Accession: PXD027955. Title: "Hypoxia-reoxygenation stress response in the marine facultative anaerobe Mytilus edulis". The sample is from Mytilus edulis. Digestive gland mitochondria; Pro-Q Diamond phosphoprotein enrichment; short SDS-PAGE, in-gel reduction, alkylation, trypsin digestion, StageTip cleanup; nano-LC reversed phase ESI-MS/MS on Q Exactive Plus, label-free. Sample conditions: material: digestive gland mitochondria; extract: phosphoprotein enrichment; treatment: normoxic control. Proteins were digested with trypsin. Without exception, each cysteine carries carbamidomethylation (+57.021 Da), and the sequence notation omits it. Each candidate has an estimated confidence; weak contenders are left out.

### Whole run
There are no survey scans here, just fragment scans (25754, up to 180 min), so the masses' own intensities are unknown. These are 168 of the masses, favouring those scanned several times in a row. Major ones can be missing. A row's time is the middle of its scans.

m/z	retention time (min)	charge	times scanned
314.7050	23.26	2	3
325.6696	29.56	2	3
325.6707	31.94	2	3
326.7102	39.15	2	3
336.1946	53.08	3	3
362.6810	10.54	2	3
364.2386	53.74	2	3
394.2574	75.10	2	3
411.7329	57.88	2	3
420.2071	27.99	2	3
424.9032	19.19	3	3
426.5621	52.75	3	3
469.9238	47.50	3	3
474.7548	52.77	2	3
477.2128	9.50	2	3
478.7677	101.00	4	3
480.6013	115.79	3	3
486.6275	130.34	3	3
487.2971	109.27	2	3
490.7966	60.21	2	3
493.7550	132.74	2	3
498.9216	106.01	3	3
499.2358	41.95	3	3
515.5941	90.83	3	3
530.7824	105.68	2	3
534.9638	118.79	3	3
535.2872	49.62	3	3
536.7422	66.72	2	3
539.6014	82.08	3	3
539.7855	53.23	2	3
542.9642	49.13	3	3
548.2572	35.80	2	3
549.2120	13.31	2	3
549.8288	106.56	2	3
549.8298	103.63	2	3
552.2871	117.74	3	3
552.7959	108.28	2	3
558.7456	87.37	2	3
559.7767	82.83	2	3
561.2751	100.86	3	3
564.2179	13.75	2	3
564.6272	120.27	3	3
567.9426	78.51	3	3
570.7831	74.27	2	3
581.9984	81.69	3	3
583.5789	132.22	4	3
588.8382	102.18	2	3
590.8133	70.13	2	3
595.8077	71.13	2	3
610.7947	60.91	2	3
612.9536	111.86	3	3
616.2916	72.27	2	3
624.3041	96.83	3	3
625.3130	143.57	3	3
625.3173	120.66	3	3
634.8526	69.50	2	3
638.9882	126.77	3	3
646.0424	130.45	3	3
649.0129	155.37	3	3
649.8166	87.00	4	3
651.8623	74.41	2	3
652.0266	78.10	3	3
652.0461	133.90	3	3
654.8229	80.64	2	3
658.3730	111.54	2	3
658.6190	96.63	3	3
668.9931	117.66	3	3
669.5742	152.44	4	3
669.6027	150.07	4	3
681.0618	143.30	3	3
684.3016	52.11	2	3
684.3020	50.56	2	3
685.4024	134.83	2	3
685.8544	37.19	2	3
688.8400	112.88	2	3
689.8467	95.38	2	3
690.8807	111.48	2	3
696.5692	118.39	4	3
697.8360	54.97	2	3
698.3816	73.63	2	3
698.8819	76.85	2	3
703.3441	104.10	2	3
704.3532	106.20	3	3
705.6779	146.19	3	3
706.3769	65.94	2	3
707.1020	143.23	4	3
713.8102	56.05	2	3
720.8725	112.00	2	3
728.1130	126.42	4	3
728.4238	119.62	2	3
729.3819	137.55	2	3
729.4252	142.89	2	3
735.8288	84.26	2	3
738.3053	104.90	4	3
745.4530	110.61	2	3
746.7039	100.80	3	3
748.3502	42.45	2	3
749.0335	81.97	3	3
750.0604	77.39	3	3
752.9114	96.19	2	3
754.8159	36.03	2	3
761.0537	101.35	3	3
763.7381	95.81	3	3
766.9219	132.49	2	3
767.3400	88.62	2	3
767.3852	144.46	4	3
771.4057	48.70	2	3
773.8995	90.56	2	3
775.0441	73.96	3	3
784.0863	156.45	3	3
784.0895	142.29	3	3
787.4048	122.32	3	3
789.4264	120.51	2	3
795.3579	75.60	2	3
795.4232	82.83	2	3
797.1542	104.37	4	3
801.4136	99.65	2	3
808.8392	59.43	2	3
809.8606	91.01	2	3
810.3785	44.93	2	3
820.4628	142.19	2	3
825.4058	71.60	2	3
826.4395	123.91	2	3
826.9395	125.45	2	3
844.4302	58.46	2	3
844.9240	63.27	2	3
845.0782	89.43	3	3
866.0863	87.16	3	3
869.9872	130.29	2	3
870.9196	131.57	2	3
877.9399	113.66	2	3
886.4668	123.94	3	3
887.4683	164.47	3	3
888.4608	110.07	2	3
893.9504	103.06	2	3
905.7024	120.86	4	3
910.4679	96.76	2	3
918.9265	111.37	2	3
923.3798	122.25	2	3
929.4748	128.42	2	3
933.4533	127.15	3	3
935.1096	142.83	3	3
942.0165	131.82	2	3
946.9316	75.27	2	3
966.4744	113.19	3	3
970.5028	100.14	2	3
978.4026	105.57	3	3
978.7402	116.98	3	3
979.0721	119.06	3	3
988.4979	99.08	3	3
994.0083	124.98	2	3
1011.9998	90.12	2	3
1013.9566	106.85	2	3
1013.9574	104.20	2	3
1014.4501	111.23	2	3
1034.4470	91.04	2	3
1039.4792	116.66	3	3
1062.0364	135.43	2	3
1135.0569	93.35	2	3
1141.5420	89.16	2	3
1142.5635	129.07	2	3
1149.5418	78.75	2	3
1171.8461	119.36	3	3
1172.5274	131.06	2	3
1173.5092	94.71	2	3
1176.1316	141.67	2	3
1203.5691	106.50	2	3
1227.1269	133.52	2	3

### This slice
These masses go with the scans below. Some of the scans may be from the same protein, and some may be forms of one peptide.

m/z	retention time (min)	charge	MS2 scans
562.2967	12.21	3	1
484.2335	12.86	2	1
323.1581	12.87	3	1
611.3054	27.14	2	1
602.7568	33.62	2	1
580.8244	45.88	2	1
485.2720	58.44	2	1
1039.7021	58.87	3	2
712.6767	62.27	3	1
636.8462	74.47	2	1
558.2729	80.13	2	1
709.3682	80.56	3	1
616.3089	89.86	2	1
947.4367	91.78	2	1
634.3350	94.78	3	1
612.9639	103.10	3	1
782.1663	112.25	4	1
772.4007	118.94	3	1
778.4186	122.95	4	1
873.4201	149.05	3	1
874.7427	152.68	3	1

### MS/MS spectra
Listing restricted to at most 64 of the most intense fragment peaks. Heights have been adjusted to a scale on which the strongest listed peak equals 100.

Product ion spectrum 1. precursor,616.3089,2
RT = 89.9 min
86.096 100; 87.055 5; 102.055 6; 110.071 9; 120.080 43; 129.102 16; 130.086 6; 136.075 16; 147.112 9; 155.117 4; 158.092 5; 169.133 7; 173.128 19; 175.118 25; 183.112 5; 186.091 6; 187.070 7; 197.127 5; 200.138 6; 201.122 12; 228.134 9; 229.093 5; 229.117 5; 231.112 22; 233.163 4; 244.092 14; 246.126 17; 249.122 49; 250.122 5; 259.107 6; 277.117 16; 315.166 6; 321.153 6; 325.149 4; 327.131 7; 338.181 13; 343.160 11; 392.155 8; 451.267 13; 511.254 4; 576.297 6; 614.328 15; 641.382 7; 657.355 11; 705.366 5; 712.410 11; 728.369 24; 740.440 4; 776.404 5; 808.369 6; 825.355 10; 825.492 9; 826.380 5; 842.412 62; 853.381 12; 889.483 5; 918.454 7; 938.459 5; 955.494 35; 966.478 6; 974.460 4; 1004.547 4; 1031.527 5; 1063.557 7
Matches:
  EFINNYLYR 99%
Identified fragments:
86.096,imm. L/I
87.055,imm. N
102.055,a1+
120.080,imm. F
136.075,imm. Y
158.092,y1-NH3+
175.118,y1+
200.138,internal IN-CO
228.134,internal IN
229.093,internal NN
249.122,a2+
259.107,b2-H2O+
277.117,b2+
321.153,y2-NH3+
338.181,y2+
392.155,internal NNY
451.267,y3+
614.328,y4+
728.369,y5+
842.412,y6+
955.494,y7+

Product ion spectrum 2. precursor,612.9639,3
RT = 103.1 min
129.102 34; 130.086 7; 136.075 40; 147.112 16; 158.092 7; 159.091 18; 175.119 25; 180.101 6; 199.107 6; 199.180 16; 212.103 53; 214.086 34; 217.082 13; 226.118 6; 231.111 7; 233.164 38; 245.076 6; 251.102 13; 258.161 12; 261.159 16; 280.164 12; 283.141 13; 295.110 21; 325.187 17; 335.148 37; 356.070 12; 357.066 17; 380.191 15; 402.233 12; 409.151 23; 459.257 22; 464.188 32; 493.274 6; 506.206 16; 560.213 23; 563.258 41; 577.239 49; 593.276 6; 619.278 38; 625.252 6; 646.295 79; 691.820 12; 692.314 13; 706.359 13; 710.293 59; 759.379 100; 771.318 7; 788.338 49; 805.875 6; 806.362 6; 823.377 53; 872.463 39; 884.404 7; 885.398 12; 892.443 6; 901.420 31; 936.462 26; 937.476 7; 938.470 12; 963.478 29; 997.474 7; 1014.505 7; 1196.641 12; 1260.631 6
Matches:
  FM[Oxidation]NPAPNILIM[Oxidation]VECR 99%
Identified fragments:
158.092,y1-NH3+
175.119,y1+
231.111,b2-CH4SO+
283.141,internal NPA
295.110,b2+
325.187,internal PNI
335.148,y2+
380.191,internal NPAP
409.151,b3+
464.188,y3+
493.274,internal PAPNI
506.206,b4+
560.213,b5-NH3+
563.258,y4+
577.239,b5+
646.295,y5-CH4SO+
706.359,y12-NH3++
710.293,y5+
759.379,y6-CH4SO+
771.318,b7-NH3+
788.338,b7+
823.377,y6+
872.463,y7-CH4SO+
901.420,b8+
936.462,y7+
997.474,b9-NH3+
1014.505,b9+
1196.641,y10-CH4SO+
1260.631,y10+

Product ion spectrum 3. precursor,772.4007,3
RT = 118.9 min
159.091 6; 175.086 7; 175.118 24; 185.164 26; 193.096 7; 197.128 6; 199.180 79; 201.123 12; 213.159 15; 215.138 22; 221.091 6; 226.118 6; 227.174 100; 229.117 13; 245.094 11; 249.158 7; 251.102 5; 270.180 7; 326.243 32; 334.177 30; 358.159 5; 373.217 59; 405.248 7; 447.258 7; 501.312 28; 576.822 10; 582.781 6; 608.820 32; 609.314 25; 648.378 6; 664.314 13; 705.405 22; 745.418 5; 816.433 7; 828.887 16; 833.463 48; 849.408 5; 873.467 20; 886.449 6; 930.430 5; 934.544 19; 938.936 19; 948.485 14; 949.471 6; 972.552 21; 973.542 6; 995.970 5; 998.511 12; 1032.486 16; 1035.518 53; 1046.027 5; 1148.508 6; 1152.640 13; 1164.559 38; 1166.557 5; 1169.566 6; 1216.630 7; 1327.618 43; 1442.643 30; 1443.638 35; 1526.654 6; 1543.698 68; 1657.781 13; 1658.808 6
Matches:
  LLVIGYITDYESDQGFKPTR 99%
Identified fragments:
175.118,y1+
185.164,internal LV-CO
193.096,internal GY-CO
197.128,internal IT-H2O
199.180,a2+
213.159,internal LV
215.138,internal IT
221.091,internal GY
227.174,b2+
270.180,internal VIG
326.243,b3+
334.177,internal IGY
373.217,y3+
447.258,internal IGYI
501.312,y4+
582.781,y10++
648.378,y5+
664.314,y11++
705.405,y6+
816.433,y7-NH3+
828.887,y14++
833.463,y7+
930.430,y16-NH3++
938.936,y16++
948.485,y8+
1035.518,y9+
1164.559,y10+
1327.618,y11+
1442.643,y12+
1443.638,y12+ iso1
1526.654,y13-NH3+
1543.698,y13+

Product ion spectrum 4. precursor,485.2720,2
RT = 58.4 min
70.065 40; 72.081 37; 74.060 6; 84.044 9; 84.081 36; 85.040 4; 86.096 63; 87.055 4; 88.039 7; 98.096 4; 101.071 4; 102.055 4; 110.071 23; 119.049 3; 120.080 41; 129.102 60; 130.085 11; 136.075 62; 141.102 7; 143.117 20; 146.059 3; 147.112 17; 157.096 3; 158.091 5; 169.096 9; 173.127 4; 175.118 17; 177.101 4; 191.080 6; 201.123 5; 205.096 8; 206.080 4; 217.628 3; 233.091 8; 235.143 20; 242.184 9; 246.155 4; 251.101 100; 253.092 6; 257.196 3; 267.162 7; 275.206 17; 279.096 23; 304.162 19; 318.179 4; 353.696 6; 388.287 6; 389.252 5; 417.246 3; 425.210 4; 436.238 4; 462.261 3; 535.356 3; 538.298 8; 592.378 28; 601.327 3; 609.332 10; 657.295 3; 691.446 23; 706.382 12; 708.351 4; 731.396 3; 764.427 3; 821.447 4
Matches:
  DYVGFIKK 99%
Identified fragments:
72.081,imm. V
84.081,imm. K-NH3
86.096,imm. L/I
88.039,a1+
120.080,imm. F
129.102,y1-H2O+
130.085,y1-NH3+
136.075,imm. Y
147.112,y1+
157.096,internal VG
177.101,internal GF-CO
205.096,internal GF
242.184,internal IK
251.101,a2+
257.196,y2-H2O+
275.206,y2+
279.096,b2+
304.162,internal VGF
318.179,internal GFI
388.287,y3+
389.252,internal FIK
417.246,internal VGFI
535.356,y4+
592.378,y5+
691.446,y6+

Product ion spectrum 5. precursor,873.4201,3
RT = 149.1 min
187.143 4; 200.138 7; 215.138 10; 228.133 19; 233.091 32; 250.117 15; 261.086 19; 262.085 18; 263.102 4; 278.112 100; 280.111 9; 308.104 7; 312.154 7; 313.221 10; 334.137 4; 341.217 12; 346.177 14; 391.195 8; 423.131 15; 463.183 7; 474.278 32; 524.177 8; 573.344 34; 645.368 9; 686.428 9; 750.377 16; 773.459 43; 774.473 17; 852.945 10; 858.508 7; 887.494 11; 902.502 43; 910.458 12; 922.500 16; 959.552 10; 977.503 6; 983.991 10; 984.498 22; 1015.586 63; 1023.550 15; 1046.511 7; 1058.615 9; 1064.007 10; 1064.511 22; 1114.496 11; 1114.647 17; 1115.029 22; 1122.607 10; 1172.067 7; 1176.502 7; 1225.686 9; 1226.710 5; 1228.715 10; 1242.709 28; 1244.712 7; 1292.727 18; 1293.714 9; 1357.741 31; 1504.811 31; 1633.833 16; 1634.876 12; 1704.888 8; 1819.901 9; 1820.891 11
Matches:
  YNITCFDAEFDQVLESIVGNRK 99%
Identified fragments:
187.143,internal IT-CO
200.138,internal NI-CO
215.138,internal IT
228.133,internal NI
250.117,a2+
261.086,b2-NH3+
262.085,internal TC
263.102,internal FD
278.112,b2+
280.111,internal CF-CO
308.104,internal CF
334.137,internal FDA
341.217,internal QVL
391.195,b3+
423.131,internal CFD
463.183,internal FDAE
474.278,y4+
524.177,internal TCFD
573.344,y5+
686.428,y6+
773.459,y7+
852.945,y15++
902.502,y8+
910.458,y16++
983.991,y17++
984.498,y17++ iso1
1015.586,y9+
1064.007,y18++
1064.511,y18++ iso1
1114.647,y10+
1225.686,y11-NH3+
1242.709,y11+
1357.741,y12+
1504.811,y13+
1633.833,y14+
1704.888,y15+
1819.901,y16+
1820.891,y16+ iso1

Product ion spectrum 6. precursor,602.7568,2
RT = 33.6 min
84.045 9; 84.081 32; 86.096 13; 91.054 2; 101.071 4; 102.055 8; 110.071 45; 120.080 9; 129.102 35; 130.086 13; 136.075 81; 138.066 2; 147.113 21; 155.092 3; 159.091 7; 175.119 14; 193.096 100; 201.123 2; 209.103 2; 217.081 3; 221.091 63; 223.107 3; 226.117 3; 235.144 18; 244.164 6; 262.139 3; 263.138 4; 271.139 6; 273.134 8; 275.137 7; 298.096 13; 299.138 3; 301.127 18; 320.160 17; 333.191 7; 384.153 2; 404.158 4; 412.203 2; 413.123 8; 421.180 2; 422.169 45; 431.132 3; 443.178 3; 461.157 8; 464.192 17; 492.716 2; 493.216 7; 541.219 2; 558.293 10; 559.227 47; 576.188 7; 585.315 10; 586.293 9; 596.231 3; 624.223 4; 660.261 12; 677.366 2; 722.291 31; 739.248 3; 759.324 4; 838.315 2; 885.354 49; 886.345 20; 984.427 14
Matches:
  GYVYYHCDK 99%
Identified fragments:
84.081,imm. K-NH3
110.071,imm. H
129.102,y1-H2O+
130.086,y1-NH3+
136.075,imm. Y
147.113,y1+
193.096,a2+
221.091,b2+
235.144,internal YV-CO
262.139,y2+
263.138,internal YV
273.134,internal YH-CO
298.096,internal HC
301.127,internal YH
320.160,b3+
404.158,y3-H2O+
413.123,internal HCD
422.169,y3+
443.178,y6++
461.157,internal YHC
464.192,internal YYH
492.716,y7++
541.219,y4-H2O+
559.227,y4+
576.188,internal YHCD
624.223,internal YYHC
722.291,y5+
885.354,y6+
984.427,y7+

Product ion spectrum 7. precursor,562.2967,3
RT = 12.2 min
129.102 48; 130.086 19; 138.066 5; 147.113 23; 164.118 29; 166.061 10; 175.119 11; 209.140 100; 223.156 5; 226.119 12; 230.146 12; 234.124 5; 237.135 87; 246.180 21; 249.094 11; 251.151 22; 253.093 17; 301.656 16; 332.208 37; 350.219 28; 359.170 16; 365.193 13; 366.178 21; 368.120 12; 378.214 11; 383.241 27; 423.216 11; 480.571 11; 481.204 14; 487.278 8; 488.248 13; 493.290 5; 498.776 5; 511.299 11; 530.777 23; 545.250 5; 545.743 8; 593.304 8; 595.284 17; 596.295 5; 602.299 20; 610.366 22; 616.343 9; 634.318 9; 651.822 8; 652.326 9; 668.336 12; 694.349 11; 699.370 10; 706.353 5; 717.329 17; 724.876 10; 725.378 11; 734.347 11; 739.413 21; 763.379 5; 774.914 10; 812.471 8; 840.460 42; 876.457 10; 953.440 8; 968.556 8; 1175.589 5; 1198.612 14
Matches:
  HVLHDDKTEVQHVK 99%
Identified fragments:
129.102,y1-H2O+
130.086,y1-NH3+
147.113,y1+
209.140,a2+
223.156,internal LH-CO
237.135,b2+
246.180,y2+
251.151,internal LH
253.093,internal HD
301.656,b5++
332.208,b3-H2O+
350.219,b3+
359.170,b6++
365.193,internal VQH
366.178,internal LHD
368.120,internal HDD
383.241,y3+
423.216,b7++
481.204,internal LHDD
487.278,b4+
493.290,y4-H2O+
511.299,y4+
602.299,b5+
610.366,y5+
651.822,b11++
652.326,b11++ iso1
668.336,y11++
717.329,b6+
724.876,y12++
725.378,y12++ iso1
739.413,y6+
840.460,y7+
968.556,y8+
1198.612,y10+

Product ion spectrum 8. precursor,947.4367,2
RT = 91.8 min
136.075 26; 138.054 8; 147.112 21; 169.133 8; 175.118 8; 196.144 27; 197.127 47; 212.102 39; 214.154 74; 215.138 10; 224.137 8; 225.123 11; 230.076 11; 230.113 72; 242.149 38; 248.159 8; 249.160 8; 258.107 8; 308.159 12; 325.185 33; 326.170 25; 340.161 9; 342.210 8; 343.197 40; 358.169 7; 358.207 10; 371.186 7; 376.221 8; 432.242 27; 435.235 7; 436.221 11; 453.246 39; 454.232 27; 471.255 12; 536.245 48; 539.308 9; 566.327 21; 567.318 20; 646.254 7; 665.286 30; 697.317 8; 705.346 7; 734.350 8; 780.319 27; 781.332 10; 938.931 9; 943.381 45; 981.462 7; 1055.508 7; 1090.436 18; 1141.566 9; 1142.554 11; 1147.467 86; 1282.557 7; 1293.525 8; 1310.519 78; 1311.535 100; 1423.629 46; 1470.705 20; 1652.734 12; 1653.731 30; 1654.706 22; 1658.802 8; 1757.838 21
Matches:
  QITQIYGFYDECQTK 99%
Identified fragments:
136.075,imm. Y
147.112,y1+
197.127,internal IT-H2O
212.102,internal TQ-H2O
214.154,a2+
215.138,internal IT
224.137,b2-H2O+
225.123,b2-NH3+
230.113,internal TQ
242.149,b2+
248.159,y2+
325.185,b3-H2O+
326.170,b3-NH3+
343.197,b3+
358.207,y3-H2O+
376.221,y3+
453.246,b4-H2O+
454.232,b4-NH3+
471.255,b4+
536.245,y4+
566.327,b5-H2O+
567.318,b5-NH3+
665.286,y5+
780.319,y6+
938.931,p-NH3++
943.381,y7+
1090.436,y8+
1147.467,y9+
1293.525,y10-NH3+
1310.519,y10+
1423.629,y11+
1652.734,y13+

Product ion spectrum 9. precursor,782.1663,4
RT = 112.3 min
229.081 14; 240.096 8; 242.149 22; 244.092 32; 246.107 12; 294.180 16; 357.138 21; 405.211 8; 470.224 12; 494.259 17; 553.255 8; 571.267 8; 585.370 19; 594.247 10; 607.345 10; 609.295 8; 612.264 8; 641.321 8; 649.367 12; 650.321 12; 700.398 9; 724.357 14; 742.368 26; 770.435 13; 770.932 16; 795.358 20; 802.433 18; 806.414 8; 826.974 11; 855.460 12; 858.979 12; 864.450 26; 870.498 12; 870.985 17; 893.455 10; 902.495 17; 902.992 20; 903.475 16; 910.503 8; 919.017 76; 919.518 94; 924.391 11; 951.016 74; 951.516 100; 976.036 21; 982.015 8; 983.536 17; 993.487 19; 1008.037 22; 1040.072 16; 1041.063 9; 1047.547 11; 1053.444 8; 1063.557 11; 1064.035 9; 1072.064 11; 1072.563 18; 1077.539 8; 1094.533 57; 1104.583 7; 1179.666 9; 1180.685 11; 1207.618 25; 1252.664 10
Matches:
  LQGQDSLLQQNPSLGFRPVPSVDM[Oxidation]TLIR 90%
Identified fragments:
242.149,b2+
294.180,internal PVP
405.211,internal SLGF
585.370,y5-CH4SO+
612.264,b6-NH3+
649.367,y5+
700.398,y6-CH4SO+
724.357,b7-H2O+
742.368,b7+
770.435,y14-CH4SO++
770.932,y14-CH4SO++ iso1
802.433,y14++
826.974,y15-CH4SO++
855.460,b8+
858.979,y15++
902.495,y16++
902.992,y16++ iso1
919.017,y17-CH4SO++
919.518,y17-CH4SO++ iso1
951.016,y17++
951.516,y17++ iso1
976.036,y18-CH4SO++
1008.037,y18++
1040.072,y19-CH4SO++
1047.547,y9+
1063.557,y19-NH3++
1072.064,y19++
1072.563,y19++ iso1
1094.533,b10-NH3+
1179.666,y11-CH4SO+

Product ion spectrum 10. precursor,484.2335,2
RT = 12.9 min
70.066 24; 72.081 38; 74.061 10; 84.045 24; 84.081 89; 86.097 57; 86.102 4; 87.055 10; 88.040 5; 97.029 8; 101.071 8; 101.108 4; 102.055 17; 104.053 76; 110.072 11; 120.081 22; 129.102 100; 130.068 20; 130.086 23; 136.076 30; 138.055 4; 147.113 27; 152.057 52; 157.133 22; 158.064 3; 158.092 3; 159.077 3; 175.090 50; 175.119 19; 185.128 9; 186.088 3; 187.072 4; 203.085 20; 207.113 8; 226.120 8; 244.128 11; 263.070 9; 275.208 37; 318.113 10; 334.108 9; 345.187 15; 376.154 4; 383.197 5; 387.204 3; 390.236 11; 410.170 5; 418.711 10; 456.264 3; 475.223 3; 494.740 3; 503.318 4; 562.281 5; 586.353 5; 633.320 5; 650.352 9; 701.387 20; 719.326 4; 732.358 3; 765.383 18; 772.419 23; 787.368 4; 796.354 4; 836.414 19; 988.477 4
Matches:
  MADM[Oxidation]IDKK 99%
Identified fragments:
84.081,imm. K-NH3
86.097,imm. L/I
88.040,imm. D
101.108,imm. K
104.053,imm. M
129.102,y1-H2O+
130.086,y1-NH3+
147.113,y1+
175.090,a2+
203.085,b2+
275.208,y2+
318.113,b3+
334.108,internal ADM[Oxidation]
376.154,internal DM[Oxidation]I
383.197,y6++
390.236,y3+
418.711,y7++
475.223,p-H2O++
503.318,y4+
586.353,y5-CH4SO+
633.320,y5-NH3+
650.352,y5+
701.387,y6-CH4SO+
765.383,y6+
772.419,y7-CH4SO+
836.414,y7+

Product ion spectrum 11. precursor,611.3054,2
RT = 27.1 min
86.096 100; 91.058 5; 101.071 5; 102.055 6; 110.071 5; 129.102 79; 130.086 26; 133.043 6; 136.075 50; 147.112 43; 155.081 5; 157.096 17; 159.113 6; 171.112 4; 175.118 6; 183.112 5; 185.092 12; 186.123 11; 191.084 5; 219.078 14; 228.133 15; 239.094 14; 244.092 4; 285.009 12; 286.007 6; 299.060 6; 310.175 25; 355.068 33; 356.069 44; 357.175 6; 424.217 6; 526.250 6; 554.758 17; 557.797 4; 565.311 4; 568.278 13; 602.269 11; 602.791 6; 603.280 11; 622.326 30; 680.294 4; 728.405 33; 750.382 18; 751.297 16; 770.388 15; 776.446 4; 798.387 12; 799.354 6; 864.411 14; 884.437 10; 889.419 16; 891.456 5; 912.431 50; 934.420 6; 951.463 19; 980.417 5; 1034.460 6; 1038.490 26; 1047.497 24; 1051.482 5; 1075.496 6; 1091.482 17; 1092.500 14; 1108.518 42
Matches:
  IGCDRPVNYK 99%
Identified fragments:
86.096,imm. L/I
129.102,y1-H2O+
130.086,y1-NH3+
133.043,imm. C(cam)
136.075,imm. Y
147.112,y1+
171.112,b2+
310.175,y2+
424.217,y3+
526.250,y8++
554.758,y9++
602.269,b5+
602.791,p-NH3++
776.446,y6+
798.387,b7+
884.437,a8+
891.456,y7+
912.431,b8+
1034.460,y8-NH3+
1047.497,a9+
1051.482,y8+
1075.496,b9+
1091.482,y9-NH3+
1108.518,y9+

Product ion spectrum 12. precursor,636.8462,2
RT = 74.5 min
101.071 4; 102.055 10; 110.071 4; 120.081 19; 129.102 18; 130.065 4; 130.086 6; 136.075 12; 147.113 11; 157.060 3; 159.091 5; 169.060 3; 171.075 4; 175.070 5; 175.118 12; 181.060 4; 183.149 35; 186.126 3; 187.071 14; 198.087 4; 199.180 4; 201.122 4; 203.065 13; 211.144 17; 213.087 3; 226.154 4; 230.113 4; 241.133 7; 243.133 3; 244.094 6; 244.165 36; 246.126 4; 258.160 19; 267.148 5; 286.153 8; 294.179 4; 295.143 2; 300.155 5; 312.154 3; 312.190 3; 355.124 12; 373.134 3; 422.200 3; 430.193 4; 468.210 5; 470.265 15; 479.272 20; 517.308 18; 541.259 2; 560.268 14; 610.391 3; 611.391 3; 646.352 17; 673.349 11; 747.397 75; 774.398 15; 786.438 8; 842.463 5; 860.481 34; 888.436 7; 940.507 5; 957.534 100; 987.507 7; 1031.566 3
Matches:
  SDIPLTETQLR 99%
Identified fragments:
101.071,imm. Q
102.055,imm. E
175.070,a2+
175.118,y1+
183.149,internal IP-CO
203.065,b2+
211.144,internal IP
230.113,internal TQ
294.179,internal PLT-H2O
312.190,internal PLT
470.265,y8-H2O++
479.272,y8++
517.308,y4+
646.352,y5+
747.397,y6+
842.463,y7-H2O+
860.481,y7+
940.507,y8-NH3+
957.534,y8+

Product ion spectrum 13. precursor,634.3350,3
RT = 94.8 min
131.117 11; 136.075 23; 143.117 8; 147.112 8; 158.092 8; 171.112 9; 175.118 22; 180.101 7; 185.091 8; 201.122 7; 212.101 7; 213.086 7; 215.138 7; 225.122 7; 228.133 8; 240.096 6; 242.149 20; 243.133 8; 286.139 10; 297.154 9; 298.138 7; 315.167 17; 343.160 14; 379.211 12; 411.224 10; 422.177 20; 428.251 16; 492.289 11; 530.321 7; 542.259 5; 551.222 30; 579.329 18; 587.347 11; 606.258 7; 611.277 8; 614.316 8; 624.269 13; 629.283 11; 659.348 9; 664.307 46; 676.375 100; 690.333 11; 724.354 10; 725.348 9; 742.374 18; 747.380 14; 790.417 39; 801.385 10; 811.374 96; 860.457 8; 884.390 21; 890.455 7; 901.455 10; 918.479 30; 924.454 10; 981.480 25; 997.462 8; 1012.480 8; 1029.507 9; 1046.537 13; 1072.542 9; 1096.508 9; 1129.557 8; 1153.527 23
Matches:
  LQGQDSLLQQNPSLGFR 99%
Identified fragments:
158.092,y1-NH3+
175.118,y1+
225.122,b2-NH3+
242.149,b2+
379.211,y3+
492.289,y4+
542.259,b5+
579.329,y5+
611.277,b6-H2O+
629.283,b6+
659.348,y6-NH3+
676.375,y6+
724.354,b7-H2O+
725.348,b7-NH3+
742.374,b7+
790.417,y7+
901.455,y8-NH3+
918.479,y8+
1029.507,y9-NH3+
1046.537,y9+

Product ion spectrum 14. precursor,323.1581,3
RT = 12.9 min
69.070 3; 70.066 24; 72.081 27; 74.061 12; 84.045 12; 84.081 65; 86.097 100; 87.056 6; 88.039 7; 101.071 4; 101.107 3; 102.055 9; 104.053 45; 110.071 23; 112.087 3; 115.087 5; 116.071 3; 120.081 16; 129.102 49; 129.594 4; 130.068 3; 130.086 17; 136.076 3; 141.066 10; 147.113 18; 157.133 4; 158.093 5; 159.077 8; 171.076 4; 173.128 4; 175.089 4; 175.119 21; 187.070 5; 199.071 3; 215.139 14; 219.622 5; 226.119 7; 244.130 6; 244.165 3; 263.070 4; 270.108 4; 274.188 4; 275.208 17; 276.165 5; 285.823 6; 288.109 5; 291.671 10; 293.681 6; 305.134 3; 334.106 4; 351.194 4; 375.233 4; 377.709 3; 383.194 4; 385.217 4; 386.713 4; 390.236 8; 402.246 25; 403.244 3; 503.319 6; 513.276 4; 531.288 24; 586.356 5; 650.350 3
The same neutral mass as scan 10, at another charge and at about the same time. Recurring here: scan 10's y1+, y2+, y3+, y4+, y5+ and y6++.
Matches:
  MADM[Oxidation]IDKK 90%
  M[Oxidation]ADMIDKK 5%
Positional isomers that this scan does not fully resolve.
Identified fragments, assuming the first:
74.061,y1++
84.081,imm. K-NH3
86.097,imm. L/I
88.039,imm. D
101.107,imm. K
104.053,imm. M
129.102,y1-H2O+
129.594,y2-NH3++
130.086,y1-NH3+
147.113,y1+
175.089,a2+
275.208,y2+
334.106,internal ADM[Oxidation]
351.194,y6-CH4SO++
383.194,y6++
390.236,y3+
503.319,y4+
586.356,y5-CH4SO+
650.350,y5+

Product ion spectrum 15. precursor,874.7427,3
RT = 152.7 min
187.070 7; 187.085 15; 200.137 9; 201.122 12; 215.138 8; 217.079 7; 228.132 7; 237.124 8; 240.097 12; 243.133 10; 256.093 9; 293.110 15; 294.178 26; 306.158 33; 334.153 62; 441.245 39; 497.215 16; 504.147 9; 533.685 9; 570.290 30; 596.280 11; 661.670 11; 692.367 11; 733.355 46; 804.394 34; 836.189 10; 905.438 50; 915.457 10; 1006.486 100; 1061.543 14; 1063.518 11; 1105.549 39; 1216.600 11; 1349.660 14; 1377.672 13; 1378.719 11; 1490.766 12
Matches:
  FWYVDGTDYLEQVTTAYEFFK 99%
Identified fragments:
200.137,internal QV-CO
201.122,internal VT
215.138,internal LE-CO
217.079,internal TD
228.132,internal QV
243.133,internal LE
293.110,internal YE
294.178,y2+
306.158,a2+
334.153,b2+
441.245,y3+
497.215,b3+
570.290,y4+
596.280,b4+
733.355,y5+
804.394,y6+
905.438,y7+
1006.486,y8+
1063.518,y18++
1105.549,y9+
1216.600,y10-NH3+

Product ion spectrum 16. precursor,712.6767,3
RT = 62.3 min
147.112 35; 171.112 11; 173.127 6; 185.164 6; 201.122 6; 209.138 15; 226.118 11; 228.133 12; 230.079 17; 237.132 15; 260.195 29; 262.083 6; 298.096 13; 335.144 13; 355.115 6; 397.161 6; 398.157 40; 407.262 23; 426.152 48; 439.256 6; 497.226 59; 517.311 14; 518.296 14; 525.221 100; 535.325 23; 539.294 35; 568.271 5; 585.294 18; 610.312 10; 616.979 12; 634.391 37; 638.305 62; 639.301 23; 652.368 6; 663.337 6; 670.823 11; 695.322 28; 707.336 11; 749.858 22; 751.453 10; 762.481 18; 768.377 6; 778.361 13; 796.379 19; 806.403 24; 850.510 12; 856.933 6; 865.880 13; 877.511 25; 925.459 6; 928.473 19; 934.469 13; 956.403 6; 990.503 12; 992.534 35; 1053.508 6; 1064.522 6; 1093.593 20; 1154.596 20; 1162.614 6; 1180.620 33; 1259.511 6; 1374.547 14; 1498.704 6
Matches:
  AGCHVIGTCSTDDKVQFLK 99%
Identified fragments:
147.112,y1+
171.112,internal IG
209.138,internal HV-CO
228.133,internal VQ
237.132,internal HV
260.195,y2+
262.083,internal TC
298.096,internal CH
355.115,internal GCH
397.161,internal CHV
398.157,a4+
407.262,y3+
426.152,b4+
439.256,y7++
497.226,a5+
517.311,y4-H2O+
518.296,y4-NH3+
525.221,b5+
535.325,y4+
610.312,a6+
634.391,y5+
638.305,b6+
670.823,y11++
695.322,b7+
749.858,y13++
762.481,y6+
768.377,a8+
778.361,b8-H2O+
796.379,b8+
806.403,y14++
877.511,y7+
956.403,b9+
992.534,y8+
1093.593,y9+
1162.614,y10-H2O+
1180.620,y10+
1259.511,b12+
1374.547,b13+
1498.704,y13+

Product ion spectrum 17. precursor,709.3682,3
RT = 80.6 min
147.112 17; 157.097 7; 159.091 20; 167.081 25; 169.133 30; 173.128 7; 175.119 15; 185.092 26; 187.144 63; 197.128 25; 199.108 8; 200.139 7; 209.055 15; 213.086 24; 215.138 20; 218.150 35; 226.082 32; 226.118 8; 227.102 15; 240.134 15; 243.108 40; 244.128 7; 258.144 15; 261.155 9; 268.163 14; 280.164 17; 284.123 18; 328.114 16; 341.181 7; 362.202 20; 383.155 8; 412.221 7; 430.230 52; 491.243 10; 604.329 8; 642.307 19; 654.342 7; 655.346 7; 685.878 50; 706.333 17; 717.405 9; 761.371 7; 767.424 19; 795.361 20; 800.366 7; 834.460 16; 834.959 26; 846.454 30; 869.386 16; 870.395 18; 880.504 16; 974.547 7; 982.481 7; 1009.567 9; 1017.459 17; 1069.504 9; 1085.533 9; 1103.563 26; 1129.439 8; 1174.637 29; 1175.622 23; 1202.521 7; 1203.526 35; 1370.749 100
Matches: no peptide assigned

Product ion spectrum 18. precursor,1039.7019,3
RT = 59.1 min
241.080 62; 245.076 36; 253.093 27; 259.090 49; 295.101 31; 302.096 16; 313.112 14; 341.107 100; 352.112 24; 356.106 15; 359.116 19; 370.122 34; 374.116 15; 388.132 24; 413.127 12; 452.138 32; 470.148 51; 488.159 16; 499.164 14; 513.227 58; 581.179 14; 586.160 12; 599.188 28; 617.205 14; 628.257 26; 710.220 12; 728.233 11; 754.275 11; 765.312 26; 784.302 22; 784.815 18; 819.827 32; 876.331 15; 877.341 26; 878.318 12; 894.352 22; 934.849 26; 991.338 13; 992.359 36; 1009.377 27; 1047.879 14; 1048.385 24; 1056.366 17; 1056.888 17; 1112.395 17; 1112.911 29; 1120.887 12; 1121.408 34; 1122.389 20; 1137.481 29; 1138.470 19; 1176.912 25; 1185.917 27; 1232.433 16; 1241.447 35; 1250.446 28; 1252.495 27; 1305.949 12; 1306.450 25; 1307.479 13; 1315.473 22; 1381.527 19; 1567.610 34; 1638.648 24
Matches: no reliable match

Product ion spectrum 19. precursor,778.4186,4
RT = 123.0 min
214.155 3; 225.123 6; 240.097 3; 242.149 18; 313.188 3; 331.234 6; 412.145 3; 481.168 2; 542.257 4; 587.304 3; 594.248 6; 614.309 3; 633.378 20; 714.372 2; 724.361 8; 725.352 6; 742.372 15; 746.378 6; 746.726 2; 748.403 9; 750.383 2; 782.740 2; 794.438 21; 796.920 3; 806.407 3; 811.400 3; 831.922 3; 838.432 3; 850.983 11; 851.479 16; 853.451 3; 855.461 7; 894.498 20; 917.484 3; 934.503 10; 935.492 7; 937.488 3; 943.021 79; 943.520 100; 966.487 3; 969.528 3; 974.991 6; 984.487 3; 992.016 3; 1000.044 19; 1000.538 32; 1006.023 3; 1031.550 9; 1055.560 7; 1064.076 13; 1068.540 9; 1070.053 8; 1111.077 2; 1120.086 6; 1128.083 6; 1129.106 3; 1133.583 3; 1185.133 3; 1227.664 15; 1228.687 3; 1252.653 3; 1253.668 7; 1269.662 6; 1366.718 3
Matches:
  LQGQDSLLQQNPSLGFRPVPSVDMTLIR as its M+1 isotope 95%
Identified fragments:
214.155,a2+
225.123,b2-NH3+
242.149,b2+
542.257,b5+
633.378,y5+
724.361,b7-H2O+
725.352,b7-NH3+
742.372,b7+
748.403,y6+
794.438,y14++
838.432,b8-NH3+
850.983,y15++
851.479,y15++ iso1
855.461,b8+
894.498,y16++
917.484,y8-NH3+
934.503,y8+
943.021,y17++
943.520,y17++ iso1
966.487,b9-NH3+
1000.044,y18++
1000.538,y18++ iso1
1031.550,y9+
1055.560,y19-NH3++
1064.076,y19++
1227.664,y11+

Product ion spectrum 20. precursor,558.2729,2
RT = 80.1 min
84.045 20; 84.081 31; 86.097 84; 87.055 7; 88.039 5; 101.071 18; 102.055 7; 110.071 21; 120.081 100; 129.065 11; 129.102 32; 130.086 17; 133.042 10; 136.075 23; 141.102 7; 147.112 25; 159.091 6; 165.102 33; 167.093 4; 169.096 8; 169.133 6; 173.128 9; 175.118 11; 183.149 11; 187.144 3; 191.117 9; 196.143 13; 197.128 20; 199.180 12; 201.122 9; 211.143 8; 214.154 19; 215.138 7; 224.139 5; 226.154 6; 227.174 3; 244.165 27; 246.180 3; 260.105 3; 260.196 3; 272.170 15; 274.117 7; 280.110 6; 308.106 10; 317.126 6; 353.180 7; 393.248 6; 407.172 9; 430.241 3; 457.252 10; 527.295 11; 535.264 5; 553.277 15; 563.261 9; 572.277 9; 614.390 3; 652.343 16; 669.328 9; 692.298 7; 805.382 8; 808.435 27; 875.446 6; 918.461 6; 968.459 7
Matches:
  FCGVVCFVK 99%
Identified fragments:
84.081,imm. K-NH3
120.081,imm. F
129.102,y1-H2O+
130.086,y1-NH3+
133.042,imm. C(cam)
147.112,y1+
246.180,y2+
280.110,a2+
308.106,b2+
317.126,internal CGV
393.248,y3+
407.172,internal VCF
535.264,y4-H2O+
553.277,y4+
563.261,b5+
652.343,y5+
808.435,y7+
968.459,y8+

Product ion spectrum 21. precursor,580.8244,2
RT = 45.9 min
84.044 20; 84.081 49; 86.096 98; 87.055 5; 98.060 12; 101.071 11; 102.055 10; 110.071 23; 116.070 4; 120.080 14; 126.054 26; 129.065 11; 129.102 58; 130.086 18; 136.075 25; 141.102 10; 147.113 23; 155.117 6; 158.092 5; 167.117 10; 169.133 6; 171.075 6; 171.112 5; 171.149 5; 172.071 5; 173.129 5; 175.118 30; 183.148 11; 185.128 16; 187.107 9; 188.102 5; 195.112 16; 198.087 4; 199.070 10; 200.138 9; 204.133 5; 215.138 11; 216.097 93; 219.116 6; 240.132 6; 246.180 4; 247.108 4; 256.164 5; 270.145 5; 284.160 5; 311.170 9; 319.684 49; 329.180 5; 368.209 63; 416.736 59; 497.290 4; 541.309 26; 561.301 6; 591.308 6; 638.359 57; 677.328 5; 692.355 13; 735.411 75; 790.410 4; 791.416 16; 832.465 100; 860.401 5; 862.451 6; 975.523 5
Matches:
  TNLPPPPTPAR 99%
Identified fragments:
86.096,imm. L/I
87.055,imm. N
158.092,y1-NH3+
167.117,internal PP-CO
175.118,y1+
188.102,a2+
195.112,internal PP
198.087,b2-H2O+
199.070,b2-NH3+
216.097,b2+
270.145,internal TPA
311.170,b3-H2O+
319.684,y6++
329.180,b3+
368.209,y7++
416.736,y8++
541.309,y5+
561.301,internal PPPTPA
638.359,y6+
735.411,y7+
832.465,y8+

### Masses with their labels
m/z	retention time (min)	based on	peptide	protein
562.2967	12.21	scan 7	HVLHDDKTEVQHVK	Winged helix-turn-helix domain-containing protein (A0A8S3RBI2)
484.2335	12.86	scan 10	MADM[Oxidation]IDKK	PTGR3 (A0A8S3PQQ4)
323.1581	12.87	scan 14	MADM[Oxidation]IDKK (site uncertain)	PTGR3 (A0A8S3PQQ4)
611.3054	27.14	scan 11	IGCDRPVNYK	PTGR3 (A0A8S3PQQ4)
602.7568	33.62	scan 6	GYVYYHCDK	Winged helix-turn-helix domain-containing protein (A0A8S3RBI2)
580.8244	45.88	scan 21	TNLPPPPTPAR	WASL (A0A8S3PQY8)
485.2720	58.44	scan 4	DYVGFIKK	Winged helix-turn-helix domain-containing protein (A0A8S3RBI2)
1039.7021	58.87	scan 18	not assigned	-
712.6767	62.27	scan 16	AGCHVIGTCSTDDKVQFLK	PTGR3 (A0A8S3PQQ4)
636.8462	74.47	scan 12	SDIPLTETQLR	Ubiquitin domain-containing protein 1,Ubiquitin domain-containing protein 2 (A0A8S3V4E0)
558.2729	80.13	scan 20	FCGVVCFVK	WASL (A0A8S3PQY8)
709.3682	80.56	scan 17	not assigned	-
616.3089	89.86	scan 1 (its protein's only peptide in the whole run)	EFINNYLYR	AFG3 (A0A8S3T435) (rests on one peptide)
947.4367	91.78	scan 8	QITQIYGFYDECQTK	Serine/threonine-protein phosphatase (A0A8S3SQM5)
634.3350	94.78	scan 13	LQGQDSLLQQNPSLGFR	ATP1B (A0A8S3R2X9)
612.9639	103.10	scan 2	FM[Oxidation]NPAPNILIM[Oxidation]VECR	ATP1B (A0A8S3R2X9)
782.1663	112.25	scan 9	LQGQDSLLQQNPSLGFRPVPSVDM[Oxidation]TLIR	ATP1B (A0A8S3R2X9)
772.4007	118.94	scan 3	LLVIGYITDYESDQGFKPTR	PTGR3 (A0A8S3PQQ4)
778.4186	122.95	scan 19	LQGQDSLLQQNPSLGFRPVPSVDMTLIR as its M+1 isotope	ATP1B (A0A8S3R2X9)
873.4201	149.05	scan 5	YNITCFDAEFDQVLESIVGNRK	Winged helix-turn-helix domain-containing protein (A0A8S3RBI2)
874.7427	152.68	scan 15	FWYVDGTDYLEQVTTAYEFFK	Winged helix-turn-helix domain-containing protein (A0A8S3RBI2)

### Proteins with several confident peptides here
- Scans 2, 9, 13 and 19: 3 peptides of ATP1B (MEDL_16794, A0A8S3R2X9). These scans cover residues 85-112 and 274-288 of its 312 residues.
- Scans 3, 10, 11, 14 and 16: 4 peptides of PTGR3 (MEDL_757, A0A8S3PQQ4). These scans cover residues 170-188, 489-498, 539-558 and 593-600 of its 651 residues.
- Scans 4, 5, 6, 7 and 15: 5 peptides of Winged helix-turn-helix domain-containing protein (MEDL_20272, A0A8S3RBI2). These scans cover residues 148-168, 179-186, 289-302, 428-436 and 564-585 of its 635 residues.
- Scans 20 and 21: 2 peptides of WASL (MEDL_1596, A0A8S3PQY8). These scans cover residues 56-64 and 421-431 of its 598 residues.